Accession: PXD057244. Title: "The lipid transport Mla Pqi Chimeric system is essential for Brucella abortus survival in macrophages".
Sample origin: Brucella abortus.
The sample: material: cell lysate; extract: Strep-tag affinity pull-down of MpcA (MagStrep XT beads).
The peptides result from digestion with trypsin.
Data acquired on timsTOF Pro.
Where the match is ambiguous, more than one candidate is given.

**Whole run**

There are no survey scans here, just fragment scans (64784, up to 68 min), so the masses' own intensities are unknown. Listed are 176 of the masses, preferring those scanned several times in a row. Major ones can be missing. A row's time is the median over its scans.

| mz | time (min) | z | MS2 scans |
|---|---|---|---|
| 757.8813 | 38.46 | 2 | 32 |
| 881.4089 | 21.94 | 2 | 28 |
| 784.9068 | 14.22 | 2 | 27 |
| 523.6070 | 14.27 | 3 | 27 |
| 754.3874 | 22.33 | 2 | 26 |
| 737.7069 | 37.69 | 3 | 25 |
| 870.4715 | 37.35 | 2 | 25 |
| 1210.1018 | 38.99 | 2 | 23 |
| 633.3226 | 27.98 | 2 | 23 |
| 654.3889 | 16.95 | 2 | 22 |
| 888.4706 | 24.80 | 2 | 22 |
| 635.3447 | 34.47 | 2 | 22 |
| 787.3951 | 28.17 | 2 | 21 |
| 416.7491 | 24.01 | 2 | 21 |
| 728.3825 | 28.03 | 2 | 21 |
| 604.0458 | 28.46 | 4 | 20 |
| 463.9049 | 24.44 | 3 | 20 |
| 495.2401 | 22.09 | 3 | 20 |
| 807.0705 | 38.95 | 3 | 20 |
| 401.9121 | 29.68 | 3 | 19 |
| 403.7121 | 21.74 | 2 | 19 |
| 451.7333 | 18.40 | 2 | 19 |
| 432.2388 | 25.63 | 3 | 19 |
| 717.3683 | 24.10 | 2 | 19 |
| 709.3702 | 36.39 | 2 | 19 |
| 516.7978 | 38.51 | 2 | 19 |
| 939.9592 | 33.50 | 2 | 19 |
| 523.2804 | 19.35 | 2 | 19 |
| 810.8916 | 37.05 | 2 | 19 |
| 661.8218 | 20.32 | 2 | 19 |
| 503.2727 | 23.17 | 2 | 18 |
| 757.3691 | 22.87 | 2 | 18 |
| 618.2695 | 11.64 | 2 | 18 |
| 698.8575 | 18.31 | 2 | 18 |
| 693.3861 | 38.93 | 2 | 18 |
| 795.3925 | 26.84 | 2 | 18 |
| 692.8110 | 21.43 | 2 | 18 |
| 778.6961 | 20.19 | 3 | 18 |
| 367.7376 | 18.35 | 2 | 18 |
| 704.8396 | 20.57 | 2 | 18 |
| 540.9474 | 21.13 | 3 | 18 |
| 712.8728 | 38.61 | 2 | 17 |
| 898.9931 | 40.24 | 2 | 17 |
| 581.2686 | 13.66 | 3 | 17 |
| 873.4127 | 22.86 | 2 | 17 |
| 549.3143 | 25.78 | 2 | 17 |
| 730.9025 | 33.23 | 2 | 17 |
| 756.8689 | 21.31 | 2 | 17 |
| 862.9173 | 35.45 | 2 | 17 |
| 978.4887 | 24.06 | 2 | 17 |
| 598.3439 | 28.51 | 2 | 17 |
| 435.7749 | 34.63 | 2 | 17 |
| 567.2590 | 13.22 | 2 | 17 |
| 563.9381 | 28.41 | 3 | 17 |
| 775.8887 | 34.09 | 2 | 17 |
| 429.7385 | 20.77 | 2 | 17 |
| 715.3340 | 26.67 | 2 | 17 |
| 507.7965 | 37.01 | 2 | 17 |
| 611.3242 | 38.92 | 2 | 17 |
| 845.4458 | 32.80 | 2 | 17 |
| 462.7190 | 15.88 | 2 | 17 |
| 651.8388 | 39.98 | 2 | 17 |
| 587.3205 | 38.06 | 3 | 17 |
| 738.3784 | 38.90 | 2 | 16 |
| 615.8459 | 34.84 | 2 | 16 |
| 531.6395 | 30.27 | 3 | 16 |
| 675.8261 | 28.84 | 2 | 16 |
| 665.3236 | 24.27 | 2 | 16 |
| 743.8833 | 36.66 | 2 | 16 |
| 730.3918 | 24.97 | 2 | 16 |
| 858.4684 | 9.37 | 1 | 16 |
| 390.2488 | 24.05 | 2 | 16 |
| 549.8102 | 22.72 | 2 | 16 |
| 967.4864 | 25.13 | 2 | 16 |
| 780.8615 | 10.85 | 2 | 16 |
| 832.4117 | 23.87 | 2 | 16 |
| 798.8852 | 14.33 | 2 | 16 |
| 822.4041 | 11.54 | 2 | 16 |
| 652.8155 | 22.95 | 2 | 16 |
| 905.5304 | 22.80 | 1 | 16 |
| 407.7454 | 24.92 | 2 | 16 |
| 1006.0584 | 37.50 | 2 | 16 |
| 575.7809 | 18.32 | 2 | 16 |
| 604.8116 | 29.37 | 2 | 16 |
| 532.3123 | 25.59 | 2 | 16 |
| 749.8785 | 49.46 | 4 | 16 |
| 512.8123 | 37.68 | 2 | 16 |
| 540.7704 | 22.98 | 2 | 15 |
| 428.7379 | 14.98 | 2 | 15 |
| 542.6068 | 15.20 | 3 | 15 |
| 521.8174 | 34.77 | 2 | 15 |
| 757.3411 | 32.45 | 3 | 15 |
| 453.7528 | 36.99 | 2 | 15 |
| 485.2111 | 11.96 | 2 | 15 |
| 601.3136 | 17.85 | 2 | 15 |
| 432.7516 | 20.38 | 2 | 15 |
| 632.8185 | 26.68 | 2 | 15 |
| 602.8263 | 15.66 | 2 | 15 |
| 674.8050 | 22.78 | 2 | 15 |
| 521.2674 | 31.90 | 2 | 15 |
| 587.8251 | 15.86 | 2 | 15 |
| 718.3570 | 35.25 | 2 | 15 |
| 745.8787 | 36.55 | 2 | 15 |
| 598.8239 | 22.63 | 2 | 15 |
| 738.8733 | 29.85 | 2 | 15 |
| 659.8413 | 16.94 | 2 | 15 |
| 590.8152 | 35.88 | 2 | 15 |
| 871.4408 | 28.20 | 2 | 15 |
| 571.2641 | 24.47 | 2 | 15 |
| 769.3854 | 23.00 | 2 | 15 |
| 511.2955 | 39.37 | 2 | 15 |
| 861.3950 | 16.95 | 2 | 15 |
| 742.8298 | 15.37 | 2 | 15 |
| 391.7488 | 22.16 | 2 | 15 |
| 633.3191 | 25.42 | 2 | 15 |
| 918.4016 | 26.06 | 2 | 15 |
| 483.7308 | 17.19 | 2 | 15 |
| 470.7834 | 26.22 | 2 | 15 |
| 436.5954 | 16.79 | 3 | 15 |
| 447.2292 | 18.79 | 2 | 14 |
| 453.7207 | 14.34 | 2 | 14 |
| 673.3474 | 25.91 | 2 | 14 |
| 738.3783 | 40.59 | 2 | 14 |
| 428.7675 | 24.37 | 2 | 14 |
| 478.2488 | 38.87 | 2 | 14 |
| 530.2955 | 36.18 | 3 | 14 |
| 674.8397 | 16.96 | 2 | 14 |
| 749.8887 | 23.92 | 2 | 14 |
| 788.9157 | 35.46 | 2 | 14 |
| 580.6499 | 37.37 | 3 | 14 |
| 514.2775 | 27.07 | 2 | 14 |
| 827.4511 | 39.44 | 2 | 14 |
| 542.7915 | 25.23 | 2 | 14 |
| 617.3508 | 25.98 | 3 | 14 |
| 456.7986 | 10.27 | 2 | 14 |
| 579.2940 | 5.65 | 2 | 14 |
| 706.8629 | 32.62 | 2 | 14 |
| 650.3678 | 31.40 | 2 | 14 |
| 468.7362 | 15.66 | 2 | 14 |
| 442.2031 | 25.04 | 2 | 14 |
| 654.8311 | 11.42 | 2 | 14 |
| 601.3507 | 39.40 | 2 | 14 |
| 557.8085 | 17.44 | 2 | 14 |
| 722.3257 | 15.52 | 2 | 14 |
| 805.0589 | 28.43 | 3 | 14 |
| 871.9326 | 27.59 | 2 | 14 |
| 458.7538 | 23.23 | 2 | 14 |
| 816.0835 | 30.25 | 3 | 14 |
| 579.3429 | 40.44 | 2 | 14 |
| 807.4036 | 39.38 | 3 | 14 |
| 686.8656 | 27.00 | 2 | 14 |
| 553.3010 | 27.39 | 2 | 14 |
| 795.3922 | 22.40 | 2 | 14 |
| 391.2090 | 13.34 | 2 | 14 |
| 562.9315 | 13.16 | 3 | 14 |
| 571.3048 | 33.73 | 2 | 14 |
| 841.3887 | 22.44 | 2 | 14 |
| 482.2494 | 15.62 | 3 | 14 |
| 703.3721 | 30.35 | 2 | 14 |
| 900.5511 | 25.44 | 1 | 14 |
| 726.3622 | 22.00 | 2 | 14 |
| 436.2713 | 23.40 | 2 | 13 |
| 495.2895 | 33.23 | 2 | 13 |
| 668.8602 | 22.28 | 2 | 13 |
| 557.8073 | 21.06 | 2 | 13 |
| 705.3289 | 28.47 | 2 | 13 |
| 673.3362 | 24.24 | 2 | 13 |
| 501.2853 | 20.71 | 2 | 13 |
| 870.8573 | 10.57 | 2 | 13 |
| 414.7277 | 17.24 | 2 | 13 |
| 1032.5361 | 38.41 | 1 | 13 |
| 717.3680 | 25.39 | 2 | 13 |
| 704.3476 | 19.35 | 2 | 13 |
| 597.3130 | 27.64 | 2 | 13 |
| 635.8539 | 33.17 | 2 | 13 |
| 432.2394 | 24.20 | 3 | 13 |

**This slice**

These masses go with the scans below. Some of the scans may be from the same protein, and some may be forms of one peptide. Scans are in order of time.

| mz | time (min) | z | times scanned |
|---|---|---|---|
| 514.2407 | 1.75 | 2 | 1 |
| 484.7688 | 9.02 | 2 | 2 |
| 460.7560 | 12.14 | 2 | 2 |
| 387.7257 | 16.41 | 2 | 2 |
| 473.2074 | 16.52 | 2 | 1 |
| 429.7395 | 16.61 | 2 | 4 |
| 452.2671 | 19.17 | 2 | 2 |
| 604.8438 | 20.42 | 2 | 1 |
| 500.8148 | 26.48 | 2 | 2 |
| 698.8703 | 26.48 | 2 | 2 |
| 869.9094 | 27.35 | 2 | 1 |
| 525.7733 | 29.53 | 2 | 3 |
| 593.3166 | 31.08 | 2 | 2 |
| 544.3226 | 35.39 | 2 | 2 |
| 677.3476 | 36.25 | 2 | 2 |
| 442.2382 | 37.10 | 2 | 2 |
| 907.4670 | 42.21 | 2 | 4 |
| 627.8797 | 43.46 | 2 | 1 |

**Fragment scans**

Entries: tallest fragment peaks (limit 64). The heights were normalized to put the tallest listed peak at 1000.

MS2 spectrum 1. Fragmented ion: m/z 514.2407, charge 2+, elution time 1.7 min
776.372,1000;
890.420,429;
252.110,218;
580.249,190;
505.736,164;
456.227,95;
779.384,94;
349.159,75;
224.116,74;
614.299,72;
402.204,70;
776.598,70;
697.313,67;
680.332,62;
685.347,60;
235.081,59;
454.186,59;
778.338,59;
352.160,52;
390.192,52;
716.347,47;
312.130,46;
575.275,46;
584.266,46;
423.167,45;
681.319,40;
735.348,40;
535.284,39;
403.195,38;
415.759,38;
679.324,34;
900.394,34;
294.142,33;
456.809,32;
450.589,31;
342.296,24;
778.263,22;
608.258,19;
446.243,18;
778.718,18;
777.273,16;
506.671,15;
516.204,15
ID: unknown

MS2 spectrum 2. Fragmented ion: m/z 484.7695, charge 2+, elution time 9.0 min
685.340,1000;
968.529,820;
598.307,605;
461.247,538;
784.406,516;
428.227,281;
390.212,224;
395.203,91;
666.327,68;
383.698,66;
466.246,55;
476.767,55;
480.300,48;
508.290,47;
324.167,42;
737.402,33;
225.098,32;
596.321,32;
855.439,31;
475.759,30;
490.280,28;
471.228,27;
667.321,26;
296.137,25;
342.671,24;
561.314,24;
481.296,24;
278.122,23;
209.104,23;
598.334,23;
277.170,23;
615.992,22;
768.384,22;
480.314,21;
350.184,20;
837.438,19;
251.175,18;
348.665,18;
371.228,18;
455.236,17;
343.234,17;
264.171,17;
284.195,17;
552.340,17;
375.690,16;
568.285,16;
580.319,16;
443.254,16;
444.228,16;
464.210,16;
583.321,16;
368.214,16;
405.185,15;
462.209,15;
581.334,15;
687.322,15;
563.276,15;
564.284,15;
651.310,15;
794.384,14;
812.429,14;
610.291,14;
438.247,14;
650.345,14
ID: LAVSHAASGR
Estimated probability: 99%
Protein: Transcriptional regulator, TetR family (BruAb1_1377, Q57CC6)
Ions assigned: y7 (685.340), p (968.529), y6 (598.307), y5 (461.247), y8 (784.406), y9++ (428.227), y4 (390.212), int AVSH (395.203), y8-H2O++ (383.698), b5 (508.290), int VSH (324.167), b8 (737.402), int SH (225.098), y9 (855.439), p-H2O++ (475.759), b5-H2O (490.280), y7-H2O (667.321), int SHA (296.137), b6-H2O (561.314), int HA (209.104), y9-H2O (837.438), b4 (371.228), a4 (343.234), b3 (284.195), y5-NH3 (444.228)

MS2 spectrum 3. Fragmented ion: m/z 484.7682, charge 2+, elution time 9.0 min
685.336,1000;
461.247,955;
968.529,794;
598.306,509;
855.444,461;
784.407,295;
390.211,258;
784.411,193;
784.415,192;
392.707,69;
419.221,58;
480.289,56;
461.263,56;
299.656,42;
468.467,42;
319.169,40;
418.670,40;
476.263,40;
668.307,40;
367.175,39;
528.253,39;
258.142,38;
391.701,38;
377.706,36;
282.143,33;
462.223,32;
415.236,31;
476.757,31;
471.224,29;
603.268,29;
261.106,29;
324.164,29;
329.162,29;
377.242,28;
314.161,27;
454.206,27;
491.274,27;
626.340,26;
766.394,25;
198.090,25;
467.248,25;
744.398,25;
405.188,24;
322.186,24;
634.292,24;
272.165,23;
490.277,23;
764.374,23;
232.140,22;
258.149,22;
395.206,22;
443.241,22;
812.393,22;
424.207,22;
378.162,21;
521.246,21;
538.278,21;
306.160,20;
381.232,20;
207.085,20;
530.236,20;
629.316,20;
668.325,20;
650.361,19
The same precursor as scan 2 and at about the same time. Shared peaks include that scan's y4, y5, y6, y7, y8 and y9.
ID: LAVSHAASGR
Estimated probability: 99%
Protein: Transcriptional regulator, TetR family (BruAb1_1377, Q57CC6)
Ions assigned: y7 (685.336), y5 (461.247), p (968.529), y6 (598.306), y9 (855.444), y8 (784.407), y4 (390.211), y8++ (392.707), y9-H2O++ (419.221), y6++ (299.656), y3 (319.169), y7-NH3 (668.307), int SHAA (367.175), int VSH (324.164), y8-H2O (766.394), b5-H2O (490.277), y2 (232.140), int AVSH (395.206), y5-H2O (443.241), b7 (650.361)

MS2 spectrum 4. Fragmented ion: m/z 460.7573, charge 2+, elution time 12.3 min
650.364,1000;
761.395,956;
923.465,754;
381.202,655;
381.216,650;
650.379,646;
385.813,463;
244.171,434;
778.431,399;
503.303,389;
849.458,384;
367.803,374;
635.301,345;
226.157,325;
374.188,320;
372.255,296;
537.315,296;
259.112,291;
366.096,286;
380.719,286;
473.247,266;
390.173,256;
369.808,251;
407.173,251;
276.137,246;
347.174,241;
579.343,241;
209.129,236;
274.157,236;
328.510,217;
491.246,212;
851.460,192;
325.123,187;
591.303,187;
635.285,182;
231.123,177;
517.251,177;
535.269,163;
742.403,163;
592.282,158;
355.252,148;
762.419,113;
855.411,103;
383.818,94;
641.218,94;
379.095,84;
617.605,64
ID: AAQFMKPK
Estimated probability: 99%
Protein: Outer membrane protein assembly factor BamE domain-containing protein (BruAb1_0788, Q57DX8)
Ions assigned: y5 (650.364), y6-NH3 (761.395), y6-NH3++ (381.202), y6 (778.431), y4 (503.303), y7 (849.458), y3 (372.255), int QFM (407.173), int QFMK (535.269)

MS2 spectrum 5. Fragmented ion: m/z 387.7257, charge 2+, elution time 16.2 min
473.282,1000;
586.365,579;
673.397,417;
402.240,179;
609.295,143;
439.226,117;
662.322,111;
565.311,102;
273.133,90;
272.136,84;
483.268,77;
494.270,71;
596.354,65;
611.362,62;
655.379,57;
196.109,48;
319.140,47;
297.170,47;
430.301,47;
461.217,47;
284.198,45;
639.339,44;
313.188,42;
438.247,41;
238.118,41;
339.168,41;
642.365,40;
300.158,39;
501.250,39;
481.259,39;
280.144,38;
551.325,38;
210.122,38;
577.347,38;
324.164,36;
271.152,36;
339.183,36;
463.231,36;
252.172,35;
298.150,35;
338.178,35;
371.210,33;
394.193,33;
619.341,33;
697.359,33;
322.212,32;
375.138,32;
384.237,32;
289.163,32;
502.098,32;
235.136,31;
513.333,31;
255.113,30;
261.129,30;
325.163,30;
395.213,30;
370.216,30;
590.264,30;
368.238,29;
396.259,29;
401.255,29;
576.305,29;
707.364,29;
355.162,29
ID: TSIALNR
Estimated probability: 99%
Protein: Transcriptional regulator, TetR family (BruAb1_1377, Q57CC6)
Ions assigned: y4 (473.282), y5 (586.365), y6 (673.397), y3 (402.240), y2-NH3 (272.136), y2-H2O (271.152), y3-H2O (384.237), y2 (289.163)

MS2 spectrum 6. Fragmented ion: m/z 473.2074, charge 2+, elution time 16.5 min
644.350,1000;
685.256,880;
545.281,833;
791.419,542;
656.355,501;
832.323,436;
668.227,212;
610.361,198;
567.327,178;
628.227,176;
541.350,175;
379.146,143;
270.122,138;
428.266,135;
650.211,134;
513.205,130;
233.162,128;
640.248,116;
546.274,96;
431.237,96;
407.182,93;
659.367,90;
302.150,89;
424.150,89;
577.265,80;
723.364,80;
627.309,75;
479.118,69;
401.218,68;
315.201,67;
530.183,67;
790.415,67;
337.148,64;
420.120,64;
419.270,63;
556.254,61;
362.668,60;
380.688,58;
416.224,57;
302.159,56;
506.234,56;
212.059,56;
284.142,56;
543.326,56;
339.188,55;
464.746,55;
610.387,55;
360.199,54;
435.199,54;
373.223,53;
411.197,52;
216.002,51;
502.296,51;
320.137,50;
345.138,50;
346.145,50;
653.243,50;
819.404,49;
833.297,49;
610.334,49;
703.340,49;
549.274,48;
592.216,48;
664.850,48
ID: LFGDDQNH
Estimated probability: 99%
Protein: Type I restriction modification DNA specificity domain-containing protein (BruAb2_0392, Q578W3)
Ions assigned: y6 (685.256), y7 (832.323), y6-NH3 (668.227), y5 (628.227), y2 (270.122), y4 (513.205), a2 (233.162)

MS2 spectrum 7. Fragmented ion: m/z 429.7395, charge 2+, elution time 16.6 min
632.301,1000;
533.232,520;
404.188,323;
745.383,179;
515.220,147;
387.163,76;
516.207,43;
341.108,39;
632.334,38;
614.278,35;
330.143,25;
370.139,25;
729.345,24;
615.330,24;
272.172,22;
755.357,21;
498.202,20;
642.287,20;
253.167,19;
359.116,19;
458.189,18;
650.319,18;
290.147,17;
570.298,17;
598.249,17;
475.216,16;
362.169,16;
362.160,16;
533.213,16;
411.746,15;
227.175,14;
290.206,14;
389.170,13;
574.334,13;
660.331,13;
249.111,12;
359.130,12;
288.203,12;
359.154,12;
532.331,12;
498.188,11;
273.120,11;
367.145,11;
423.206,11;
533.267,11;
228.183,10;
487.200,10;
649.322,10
ID: LLVEGGDR
Estimated probability: 99%
Protein: Transcriptional regulator, TetR family (BruAb1_1377, Q57CC6)
Ions assigned: y6 (632.301), y5 (533.232), y4 (404.188), y7 (745.383), y5-H2O (515.220), y4-NH3 (387.163), y5-NH3 (516.207), y3-NH3 (330.143), y2 (290.147), b2 (227.175), y2-NH3 (273.120)

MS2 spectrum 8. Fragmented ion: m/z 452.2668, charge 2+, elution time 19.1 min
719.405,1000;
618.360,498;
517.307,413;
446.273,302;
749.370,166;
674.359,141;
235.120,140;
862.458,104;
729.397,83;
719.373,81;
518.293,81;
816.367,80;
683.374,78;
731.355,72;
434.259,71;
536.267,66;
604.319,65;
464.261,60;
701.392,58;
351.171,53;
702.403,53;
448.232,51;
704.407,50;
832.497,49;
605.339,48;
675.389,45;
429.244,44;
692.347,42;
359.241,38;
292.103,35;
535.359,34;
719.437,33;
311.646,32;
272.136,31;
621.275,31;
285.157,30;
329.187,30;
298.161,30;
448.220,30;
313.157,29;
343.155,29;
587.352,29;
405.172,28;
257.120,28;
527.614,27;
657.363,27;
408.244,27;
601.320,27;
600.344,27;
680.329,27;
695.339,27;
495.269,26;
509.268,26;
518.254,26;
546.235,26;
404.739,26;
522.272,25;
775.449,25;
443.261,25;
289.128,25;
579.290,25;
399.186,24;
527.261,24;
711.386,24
ID: ALTTASIAR
Estimated probability: 99%
Protein: Transcriptional regulator, TetR family (BruAb1_1377, Q57CC6)
Ions assigned: y7 (719.405), y6 (618.360), y5 (517.307), y4 (446.273), y7-H2O (701.392), y8 (832.497), y4-NH3 (429.244), y3 (359.241), y6-H2O (600.344), p-H2O++ (443.261)
Probable co-eluting peptide: TKPHVNIGTIGHVDHGK (4+), giving b4 (464.261), y6 (692.347), y7 (749.370), y8 (862.458)

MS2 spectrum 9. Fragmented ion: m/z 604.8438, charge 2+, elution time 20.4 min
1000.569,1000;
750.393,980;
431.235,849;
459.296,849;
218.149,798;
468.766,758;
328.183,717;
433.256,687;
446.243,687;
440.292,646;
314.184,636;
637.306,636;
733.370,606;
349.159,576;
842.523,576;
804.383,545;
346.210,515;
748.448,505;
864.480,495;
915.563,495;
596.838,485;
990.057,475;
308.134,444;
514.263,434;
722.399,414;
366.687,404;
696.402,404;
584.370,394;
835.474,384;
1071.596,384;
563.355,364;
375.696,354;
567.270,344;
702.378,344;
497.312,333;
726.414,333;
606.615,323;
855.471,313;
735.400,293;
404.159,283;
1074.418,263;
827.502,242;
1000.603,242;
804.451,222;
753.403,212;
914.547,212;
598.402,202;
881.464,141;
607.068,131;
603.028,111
ID: HASAGAAALLAQK
Estimated probability: 99%
Protein: Aspartate carbamoyltransferase catalytic subunit (pyrB, Q577Z8)
Ions assigned: y11 (1000.569), b9 (750.393), y4 (459.296), b8 (637.306), b4-H2O (349.159), y9 (842.523), y3 (346.210), a9 (722.399), b9-H2O++ (366.687), y12 (1071.596), b9++ (375.696)

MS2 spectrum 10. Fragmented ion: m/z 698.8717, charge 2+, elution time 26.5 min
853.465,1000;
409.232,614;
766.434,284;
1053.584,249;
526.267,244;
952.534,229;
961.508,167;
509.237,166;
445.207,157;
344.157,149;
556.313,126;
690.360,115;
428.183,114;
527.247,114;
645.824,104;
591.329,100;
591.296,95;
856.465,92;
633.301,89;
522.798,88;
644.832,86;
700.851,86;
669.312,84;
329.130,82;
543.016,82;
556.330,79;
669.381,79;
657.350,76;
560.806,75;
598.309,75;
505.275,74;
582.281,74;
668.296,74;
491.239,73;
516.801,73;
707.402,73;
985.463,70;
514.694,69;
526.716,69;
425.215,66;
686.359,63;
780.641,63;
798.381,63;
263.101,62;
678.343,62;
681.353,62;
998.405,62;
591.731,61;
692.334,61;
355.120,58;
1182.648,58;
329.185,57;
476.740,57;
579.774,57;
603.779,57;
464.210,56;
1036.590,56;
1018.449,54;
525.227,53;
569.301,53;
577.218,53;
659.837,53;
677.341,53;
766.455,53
ID: TNQTVSPLFPHR
Estimated probability: 99%
Protein: Aspartate carbamoyltransferase catalytic subunit (pyrB, Q577Z8)
Ions assigned: y7 (853.465), y3 (409.232), y6 (766.434), y9 (1053.584), b5-H2O (526.267), y8 (952.534), b4 (445.207), b3 (344.157), p-NH3++ (690.360), b4-NH3 (428.183), b5-NH3 (527.247), y10++ (591.329), y5 (669.381), int QTV (329.185)

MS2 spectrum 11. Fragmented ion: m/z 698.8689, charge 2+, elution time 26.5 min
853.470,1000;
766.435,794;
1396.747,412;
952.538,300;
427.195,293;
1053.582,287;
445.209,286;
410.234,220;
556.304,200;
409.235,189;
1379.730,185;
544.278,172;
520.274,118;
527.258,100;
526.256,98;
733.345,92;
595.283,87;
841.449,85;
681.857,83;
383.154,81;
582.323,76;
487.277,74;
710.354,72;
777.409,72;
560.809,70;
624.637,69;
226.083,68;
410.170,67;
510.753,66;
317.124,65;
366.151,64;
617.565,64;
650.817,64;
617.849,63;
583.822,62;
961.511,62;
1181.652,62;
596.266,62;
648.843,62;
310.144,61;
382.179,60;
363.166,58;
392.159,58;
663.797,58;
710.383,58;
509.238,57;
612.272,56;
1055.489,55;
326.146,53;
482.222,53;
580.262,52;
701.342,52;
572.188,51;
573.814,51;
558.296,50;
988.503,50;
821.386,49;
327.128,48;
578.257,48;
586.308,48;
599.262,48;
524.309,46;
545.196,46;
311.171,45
The same precursor as scan 10 and at about the same time. Recurring here: scan 10's b4, y3, y6, y7, y8 and y9.
ID: TNQTVSPLFPHR
Estimated probability: 99%
Protein: Aspartate carbamoyltransferase catalytic subunit (pyrB, Q577Z8)
Ions assigned: y7 (853.470), y6 (766.435), p (1396.747), y8 (952.538), b4-H2O (427.195), y9 (1053.582), b4 (445.209), y4 (556.304), y3 (409.235), b5 (544.278), b5-NH3 (527.258), b5-H2O (526.256), b8 (841.449), y10-H2O++ (582.323), b7-H2O (710.354), y10 (1181.652), b3-H2O (326.146), b9 (988.503), b3-NH3 (327.128)

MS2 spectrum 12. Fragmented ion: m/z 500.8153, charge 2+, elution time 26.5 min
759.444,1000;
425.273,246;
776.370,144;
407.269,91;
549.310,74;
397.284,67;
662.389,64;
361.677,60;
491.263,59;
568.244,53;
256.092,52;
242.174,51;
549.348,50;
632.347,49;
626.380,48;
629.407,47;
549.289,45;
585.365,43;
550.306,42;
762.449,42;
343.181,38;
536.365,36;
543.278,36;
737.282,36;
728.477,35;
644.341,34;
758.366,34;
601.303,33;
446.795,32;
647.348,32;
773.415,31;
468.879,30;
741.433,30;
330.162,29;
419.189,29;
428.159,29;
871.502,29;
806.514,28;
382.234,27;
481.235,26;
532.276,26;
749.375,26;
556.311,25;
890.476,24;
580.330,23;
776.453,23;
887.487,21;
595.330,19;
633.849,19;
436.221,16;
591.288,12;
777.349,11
ID: LKPILTMGK
Estimated probability: 98%
Protein: Transcriptional regulator, TetR family (BruAb1_1377, Q57CC6)
Ions assigned: y7 (759.444), int PILT (425.273), y5 (549.310), y6 (662.389), y7-H2O (741.433), y4-NH3 (419.189), y5-NH3 (532.276), y4 (436.221)

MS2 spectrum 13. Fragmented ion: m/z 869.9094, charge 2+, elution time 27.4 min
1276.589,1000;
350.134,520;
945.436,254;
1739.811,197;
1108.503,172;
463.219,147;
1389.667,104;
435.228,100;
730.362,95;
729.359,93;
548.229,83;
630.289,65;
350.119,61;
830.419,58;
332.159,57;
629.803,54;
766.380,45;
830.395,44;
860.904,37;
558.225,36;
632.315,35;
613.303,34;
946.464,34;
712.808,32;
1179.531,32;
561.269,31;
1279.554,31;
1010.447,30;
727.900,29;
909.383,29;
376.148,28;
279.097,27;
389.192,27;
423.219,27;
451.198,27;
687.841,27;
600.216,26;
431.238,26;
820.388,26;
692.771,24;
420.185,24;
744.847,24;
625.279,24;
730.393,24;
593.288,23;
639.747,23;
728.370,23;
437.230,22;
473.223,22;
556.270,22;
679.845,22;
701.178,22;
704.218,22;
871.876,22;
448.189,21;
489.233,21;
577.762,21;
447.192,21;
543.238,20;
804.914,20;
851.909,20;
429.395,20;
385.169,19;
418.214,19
ID: AYDLPAYDTPSNQQR
Estimated probability: 99%
Protein: Uncharacterized protein (BruAb1_0242, Q57FD5)
Ions assigned: y11 (1276.589), b3 (350.134), y8 (945.436), y9 (1108.503), b4 (463.219), y12 (1389.667), y6 (729.359), y11-NH3++ (630.289), y7 (830.419), int PAY (332.159), y11-H2O++ (629.803), p-H2O++ (860.904), y5 (632.315), b6-H2O (613.303), y10 (1179.531), b9 (1010.447), b8 (909.383), int YD (279.097), y3 (431.238), y8++ (473.223), int YDLP (489.233)

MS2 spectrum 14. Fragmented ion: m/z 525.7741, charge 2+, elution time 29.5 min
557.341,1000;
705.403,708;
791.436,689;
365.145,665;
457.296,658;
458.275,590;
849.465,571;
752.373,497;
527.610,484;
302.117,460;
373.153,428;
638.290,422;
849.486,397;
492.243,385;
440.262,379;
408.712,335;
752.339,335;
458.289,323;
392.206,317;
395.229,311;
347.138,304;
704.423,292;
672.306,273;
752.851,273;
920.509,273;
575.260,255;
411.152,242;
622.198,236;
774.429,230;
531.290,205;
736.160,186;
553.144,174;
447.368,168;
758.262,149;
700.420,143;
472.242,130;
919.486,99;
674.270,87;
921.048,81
ID: MAGSFVPSVR
Estimated probability: 99%
Protein: Aspartate carbamoyltransferase catalytic subunit (pyrB, Q577Z8)
Ions assigned: y5 (557.341), y7 (791.436), y4 (458.275), y4-H2O (440.262), b4 (347.138), b7-H2O (672.306), b6-H2O (575.260), y7-NH3 (774.429), y9 (919.486)

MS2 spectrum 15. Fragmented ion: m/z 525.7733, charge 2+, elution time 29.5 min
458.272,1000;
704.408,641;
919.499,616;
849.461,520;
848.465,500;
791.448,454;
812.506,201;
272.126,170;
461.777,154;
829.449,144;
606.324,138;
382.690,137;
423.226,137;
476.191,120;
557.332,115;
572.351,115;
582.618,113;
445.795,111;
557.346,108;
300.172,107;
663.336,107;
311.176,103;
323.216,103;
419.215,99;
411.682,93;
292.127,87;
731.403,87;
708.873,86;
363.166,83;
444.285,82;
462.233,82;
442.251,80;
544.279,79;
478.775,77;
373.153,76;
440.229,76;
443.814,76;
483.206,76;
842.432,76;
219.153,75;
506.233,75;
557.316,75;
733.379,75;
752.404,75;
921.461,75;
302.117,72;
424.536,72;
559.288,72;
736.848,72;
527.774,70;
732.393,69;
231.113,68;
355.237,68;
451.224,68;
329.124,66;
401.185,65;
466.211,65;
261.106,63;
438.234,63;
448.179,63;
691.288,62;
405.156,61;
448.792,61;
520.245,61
Same precursor as scan 14 and at about the same time. Recurring here: that scan's y4, y5, y7 and y9.
ID: MAGSFVPSVR
Estimated probability: 99%
Protein: Aspartate carbamoyltransferase catalytic subunit (pyrB, Q577Z8)
Ions assigned: y4 (458.272), y6 (704.408), y9 (919.499), y8 iso1 (849.461), y8 (848.465), y7 (791.448), b5-H2O (476.191), y5 (557.346), int GSF (292.127), int AGSF (363.166), b4-H2O (329.124)

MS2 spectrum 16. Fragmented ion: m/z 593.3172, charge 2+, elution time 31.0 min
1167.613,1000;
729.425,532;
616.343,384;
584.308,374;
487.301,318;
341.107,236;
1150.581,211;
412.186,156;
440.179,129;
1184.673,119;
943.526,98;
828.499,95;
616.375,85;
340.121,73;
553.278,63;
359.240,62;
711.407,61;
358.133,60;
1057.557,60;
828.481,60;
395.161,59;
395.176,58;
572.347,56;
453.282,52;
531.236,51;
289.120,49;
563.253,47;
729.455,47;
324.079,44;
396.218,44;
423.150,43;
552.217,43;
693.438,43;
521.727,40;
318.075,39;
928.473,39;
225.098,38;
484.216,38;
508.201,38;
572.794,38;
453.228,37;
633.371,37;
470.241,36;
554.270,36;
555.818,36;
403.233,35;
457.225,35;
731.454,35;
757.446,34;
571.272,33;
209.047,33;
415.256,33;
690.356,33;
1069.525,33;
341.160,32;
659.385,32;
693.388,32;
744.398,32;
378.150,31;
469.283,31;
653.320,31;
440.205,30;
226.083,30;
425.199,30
ID: QNDVLEQALR
Estimated probability: 99%
Protein: Transcriptional regulator, TetR family (BruAb1_1377, Q57CC6)
Ions assigned: y6 (729.425), y5 (616.343), p-H2O++ (584.308), y4 (487.301), b3-NH3 (341.107), b4-NH3 (440.179), y8 (943.526), y7 (828.499), b3-H2O (340.121), y3 (359.240), y6-H2O (711.407), b3 (358.133), y9 (1057.557), b2-H2O (225.098), b2-NH3 (226.083)

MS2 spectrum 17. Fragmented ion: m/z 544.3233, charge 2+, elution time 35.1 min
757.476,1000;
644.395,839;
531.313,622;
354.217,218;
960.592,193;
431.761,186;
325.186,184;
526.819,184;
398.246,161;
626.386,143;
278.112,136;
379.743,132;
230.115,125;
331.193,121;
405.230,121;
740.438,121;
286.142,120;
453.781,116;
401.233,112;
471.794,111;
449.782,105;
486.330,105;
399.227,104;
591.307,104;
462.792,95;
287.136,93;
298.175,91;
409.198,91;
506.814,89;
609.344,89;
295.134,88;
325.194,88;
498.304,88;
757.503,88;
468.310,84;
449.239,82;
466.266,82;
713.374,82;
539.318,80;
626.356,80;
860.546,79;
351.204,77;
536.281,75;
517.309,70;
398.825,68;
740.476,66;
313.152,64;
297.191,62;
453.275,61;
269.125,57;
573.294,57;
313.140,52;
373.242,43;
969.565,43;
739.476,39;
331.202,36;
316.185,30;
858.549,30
ID: GATTLLSLSPK
Estimated probability: 99%
Protein: Type I restriction modification DNA specificity domain-containing protein (BruAb2_0392, Q578W3)
Ions assigned: y7 (757.476), y6 (644.395), y5 (531.313), y6-H2O (626.386), b3 (230.115), int LSP (298.175), y10-H2O++ (506.814), b6-H2O (539.318), b7-H2O (626.356), b4-H2O (313.152), y7-H2O (739.476), y3 (331.202), int TTL (316.185)

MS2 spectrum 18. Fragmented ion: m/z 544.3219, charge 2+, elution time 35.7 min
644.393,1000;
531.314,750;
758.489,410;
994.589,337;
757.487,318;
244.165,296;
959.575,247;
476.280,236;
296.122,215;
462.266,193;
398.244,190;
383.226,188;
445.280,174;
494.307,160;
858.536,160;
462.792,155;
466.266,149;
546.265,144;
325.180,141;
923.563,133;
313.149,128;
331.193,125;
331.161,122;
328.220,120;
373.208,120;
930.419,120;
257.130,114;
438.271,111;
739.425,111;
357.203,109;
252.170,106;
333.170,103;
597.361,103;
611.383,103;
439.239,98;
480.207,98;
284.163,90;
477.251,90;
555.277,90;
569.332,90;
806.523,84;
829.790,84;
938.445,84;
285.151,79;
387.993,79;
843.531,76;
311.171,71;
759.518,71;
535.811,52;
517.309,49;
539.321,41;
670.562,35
The same precursor as scan 17. The peaks in common include scan 17's y3, y5, y6 and y7.
ID: GATTLLSLSPK
Estimated probability: 99%
Protein: Type I restriction modification DNA specificity domain-containing protein (BruAb2_0392, Q578W3)
Ions assigned: y6 (644.393), y5 (531.314), y7 (757.487), y2 (244.165), y9 (959.575), y8 (858.536), b4-H2O (313.149), y3 (331.193), b4 (331.161), int TLL (328.220), b8-H2O (739.425), p-NH3++ (535.811), b6-H2O (539.321)

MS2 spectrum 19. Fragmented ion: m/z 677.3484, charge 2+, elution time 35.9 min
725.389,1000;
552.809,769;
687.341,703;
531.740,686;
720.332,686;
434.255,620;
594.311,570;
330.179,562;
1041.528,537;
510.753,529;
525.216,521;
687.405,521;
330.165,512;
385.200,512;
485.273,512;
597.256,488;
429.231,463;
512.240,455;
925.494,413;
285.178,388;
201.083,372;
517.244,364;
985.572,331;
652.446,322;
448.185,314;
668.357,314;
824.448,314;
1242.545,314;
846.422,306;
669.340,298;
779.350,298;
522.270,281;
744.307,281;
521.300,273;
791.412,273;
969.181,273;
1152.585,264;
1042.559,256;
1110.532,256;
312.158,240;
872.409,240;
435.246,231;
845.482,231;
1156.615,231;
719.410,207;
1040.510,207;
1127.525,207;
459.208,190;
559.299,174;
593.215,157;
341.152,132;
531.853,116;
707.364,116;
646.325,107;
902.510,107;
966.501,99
ID: EALDTVGFSSLSK
Estimated probability: 99%
Protein: Type I restriction modification DNA specificity domain-containing protein (BruAb2_0392, Q578W3)
Ions assigned: y7 (725.389), y4 (434.255), int LDT (330.165), int LDTV (429.231), b5-H2O (512.240), y9 (925.494), b2 (201.083), y6 (668.357), y8 (824.448), y5 (521.300), y10 (1040.510), y7-H2O (707.364)

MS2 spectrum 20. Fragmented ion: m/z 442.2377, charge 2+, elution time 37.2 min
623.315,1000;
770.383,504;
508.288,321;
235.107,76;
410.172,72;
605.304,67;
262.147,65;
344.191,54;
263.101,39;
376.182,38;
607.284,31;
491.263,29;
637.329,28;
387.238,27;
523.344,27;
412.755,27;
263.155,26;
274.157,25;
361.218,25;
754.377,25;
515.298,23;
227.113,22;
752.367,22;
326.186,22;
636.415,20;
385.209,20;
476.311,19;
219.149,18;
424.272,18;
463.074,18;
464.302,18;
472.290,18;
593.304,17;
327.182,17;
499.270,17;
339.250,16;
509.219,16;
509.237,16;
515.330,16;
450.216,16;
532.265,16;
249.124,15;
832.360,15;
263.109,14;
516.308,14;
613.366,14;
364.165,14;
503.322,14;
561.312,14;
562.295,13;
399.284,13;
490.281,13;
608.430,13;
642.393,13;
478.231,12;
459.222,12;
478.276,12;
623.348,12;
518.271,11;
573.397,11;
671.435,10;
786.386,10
ID: LFDFVSR
Estimated probability: 99%
Protein: Outer membrane protein assembly factor BamE domain-containing protein (BruAb1_0788, Q57DX8)
Ions assigned: y5 (623.315), y6 (770.383), y4 (508.288), int FD-CO (235.107), int FDF (410.172), y5-H2O (605.304), y2 (262.147), y3-NH3 (344.191), int FD (263.101), b3 (376.182), y4-NH3 (491.263), y3 (361.218), y6-H2O (752.367), int FDFV (509.237), y4-H2O (490.281)

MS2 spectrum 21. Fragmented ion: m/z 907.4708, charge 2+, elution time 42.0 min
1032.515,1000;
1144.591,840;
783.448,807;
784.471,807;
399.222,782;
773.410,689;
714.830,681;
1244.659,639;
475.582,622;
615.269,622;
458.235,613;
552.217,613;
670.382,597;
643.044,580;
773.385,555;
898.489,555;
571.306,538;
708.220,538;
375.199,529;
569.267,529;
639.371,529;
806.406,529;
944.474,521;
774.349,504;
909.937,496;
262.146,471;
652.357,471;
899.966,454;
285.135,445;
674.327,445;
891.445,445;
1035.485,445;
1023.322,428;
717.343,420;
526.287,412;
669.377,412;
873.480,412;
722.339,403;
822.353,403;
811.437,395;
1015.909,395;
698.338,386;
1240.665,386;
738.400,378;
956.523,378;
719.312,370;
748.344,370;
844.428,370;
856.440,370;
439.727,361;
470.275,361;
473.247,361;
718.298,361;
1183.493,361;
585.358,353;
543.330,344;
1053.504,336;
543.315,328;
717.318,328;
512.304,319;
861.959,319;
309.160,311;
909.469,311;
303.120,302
ID: SALGEIVLSNGPVAMAER
Estimated probability: 45%
Protein: Transcriptional regulator, TetR family (BruAb1_1377, Q57CC6), if the peptide is right
Ions assigned: y11 (1144.591), b8 (783.448), y7 (773.410), b5 (458.235), b7 (670.382), p-H2O++ (898.489), b6 (571.306), y3 (375.199), y9 (944.474), b7-H2O (652.357), a6 (543.315)

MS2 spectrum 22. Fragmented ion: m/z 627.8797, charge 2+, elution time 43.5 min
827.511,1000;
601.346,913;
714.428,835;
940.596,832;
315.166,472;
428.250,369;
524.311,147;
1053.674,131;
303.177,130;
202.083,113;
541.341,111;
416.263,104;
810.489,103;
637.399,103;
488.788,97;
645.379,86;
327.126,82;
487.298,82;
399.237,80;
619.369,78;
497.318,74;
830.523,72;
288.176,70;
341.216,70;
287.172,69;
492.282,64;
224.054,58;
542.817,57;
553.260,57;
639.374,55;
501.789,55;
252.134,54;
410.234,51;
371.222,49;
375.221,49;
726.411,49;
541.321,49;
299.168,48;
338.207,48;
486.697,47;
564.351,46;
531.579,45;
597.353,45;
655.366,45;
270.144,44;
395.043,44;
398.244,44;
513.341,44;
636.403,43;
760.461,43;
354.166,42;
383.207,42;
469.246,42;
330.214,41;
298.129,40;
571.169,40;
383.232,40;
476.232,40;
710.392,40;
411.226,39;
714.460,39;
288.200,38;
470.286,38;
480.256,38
ID: SNILLLNALGAR
Estimated probability: 99%
Protein: Aspartate carbamoyltransferase catalytic subunit (pyrB, Q577Z8)
Ions assigned: y8 (827.511), y6 (601.346), y7 (714.428), y9 (940.596), b3 (315.166), b4 (428.250), b5-NH3 (524.311), y10 (1053.674), y3 (303.177), b2 (202.083), b5 (541.341), y4 (416.263), y8-NH3 (810.489), b6-NH3 (637.399), y5 (487.298), y4-NH3 (399.237), p-NH3++ (619.369), int NIL (341.216), a3 (287.172), b4-H2O (410.234), a5 (513.341), b6-H2O (636.403), b4-NH3 (411.226)

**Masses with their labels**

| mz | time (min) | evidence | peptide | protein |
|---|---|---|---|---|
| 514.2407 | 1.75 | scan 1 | not assigned | - |
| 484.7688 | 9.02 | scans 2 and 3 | LAVSHAASGR | Transcriptional regulator, TetR family (Q57CC6) |
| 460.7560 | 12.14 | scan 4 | AAQFMKPK | Outer membrane protein assembly factor BamE domain-containing protein (Q57DX8) |
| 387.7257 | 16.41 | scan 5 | TSIALNR | Transcriptional regulator, TetR family (Q57CC6) |
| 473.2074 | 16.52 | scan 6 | LFGDDQNH | Type I restriction modification DNA specificity domain-containing protein (Q578W3) |
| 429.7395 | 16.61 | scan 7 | LLVEGGDR | Transcriptional regulator, TetR family (Q57CC6) |
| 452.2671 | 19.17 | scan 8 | ALTTASIAR | Transcriptional regulator, TetR family (Q57CC6) |
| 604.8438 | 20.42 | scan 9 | HASAGAAALLAQK | pyrB |
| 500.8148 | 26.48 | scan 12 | LKPILTMGK | Transcriptional regulator, TetR family (Q57CC6) |
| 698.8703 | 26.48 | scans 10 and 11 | TNQTVSPLFPHR | pyrB |
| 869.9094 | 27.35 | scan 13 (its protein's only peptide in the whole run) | AYDLPAYDTPSNQQR | Uncharacterized protein (Q57FD5) (rests on one peptide) |
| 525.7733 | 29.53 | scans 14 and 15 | MAGSFVPSVR | pyrB |
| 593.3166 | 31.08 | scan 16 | QNDVLEQALR | Transcriptional regulator, TetR family (Q57CC6) |
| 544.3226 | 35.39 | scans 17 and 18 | GATTLLSLSPK | Type I restriction modification DNA specificity domain-containing protein (Q578W3) |
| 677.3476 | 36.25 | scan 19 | EALDTVGFSSLSK | Type I restriction modification DNA specificity domain-containing protein (Q578W3) |
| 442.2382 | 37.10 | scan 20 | LFDFVSR | Outer membrane protein assembly factor BamE domain-containing protein (Q57DX8) |
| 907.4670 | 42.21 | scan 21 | SALGEIVLSNGPVAMAER (only a guess) | Transcriptional regulator, TetR family (Q57CC6), if the peptide is right |
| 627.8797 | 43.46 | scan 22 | SNILLLNALGAR | pyrB |

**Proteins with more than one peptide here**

- Scans 2, 3, 5, 7, 8, 12 and 16: 6 peptides of Transcriptional regulator, TetR family (BruAb1_1377, Q57CC6). These scans cover residues 20-46, 111-127 and 146-154 of its 213 residues. Scan 21 may belong here too.
- Scans 4 and 20: 2 peptides of Outer membrane protein assembly factor BamE domain-containing protein (BruAb1_0788, Q57DX8). These scans cover residues 97-104 and 134-140 of its 172 residues.
- Scans 6, 17, 18 and 19: 3 peptides of Type I restriction modification DNA specificity domain-containing protein (BruAb2_0392, Q578W3). These scans cover residues 59-71, 142-152 and 203-210 of its 210 residues.
- Scans 9, 10, 11, 14, 15 and 22: 4 peptides of Aspartate carbamoyltransferase catalytic subunit (pyrB, Q577Z8). These scans cover residues 2-13, 116-128, 180-191 and 236-245 of its 322 residues.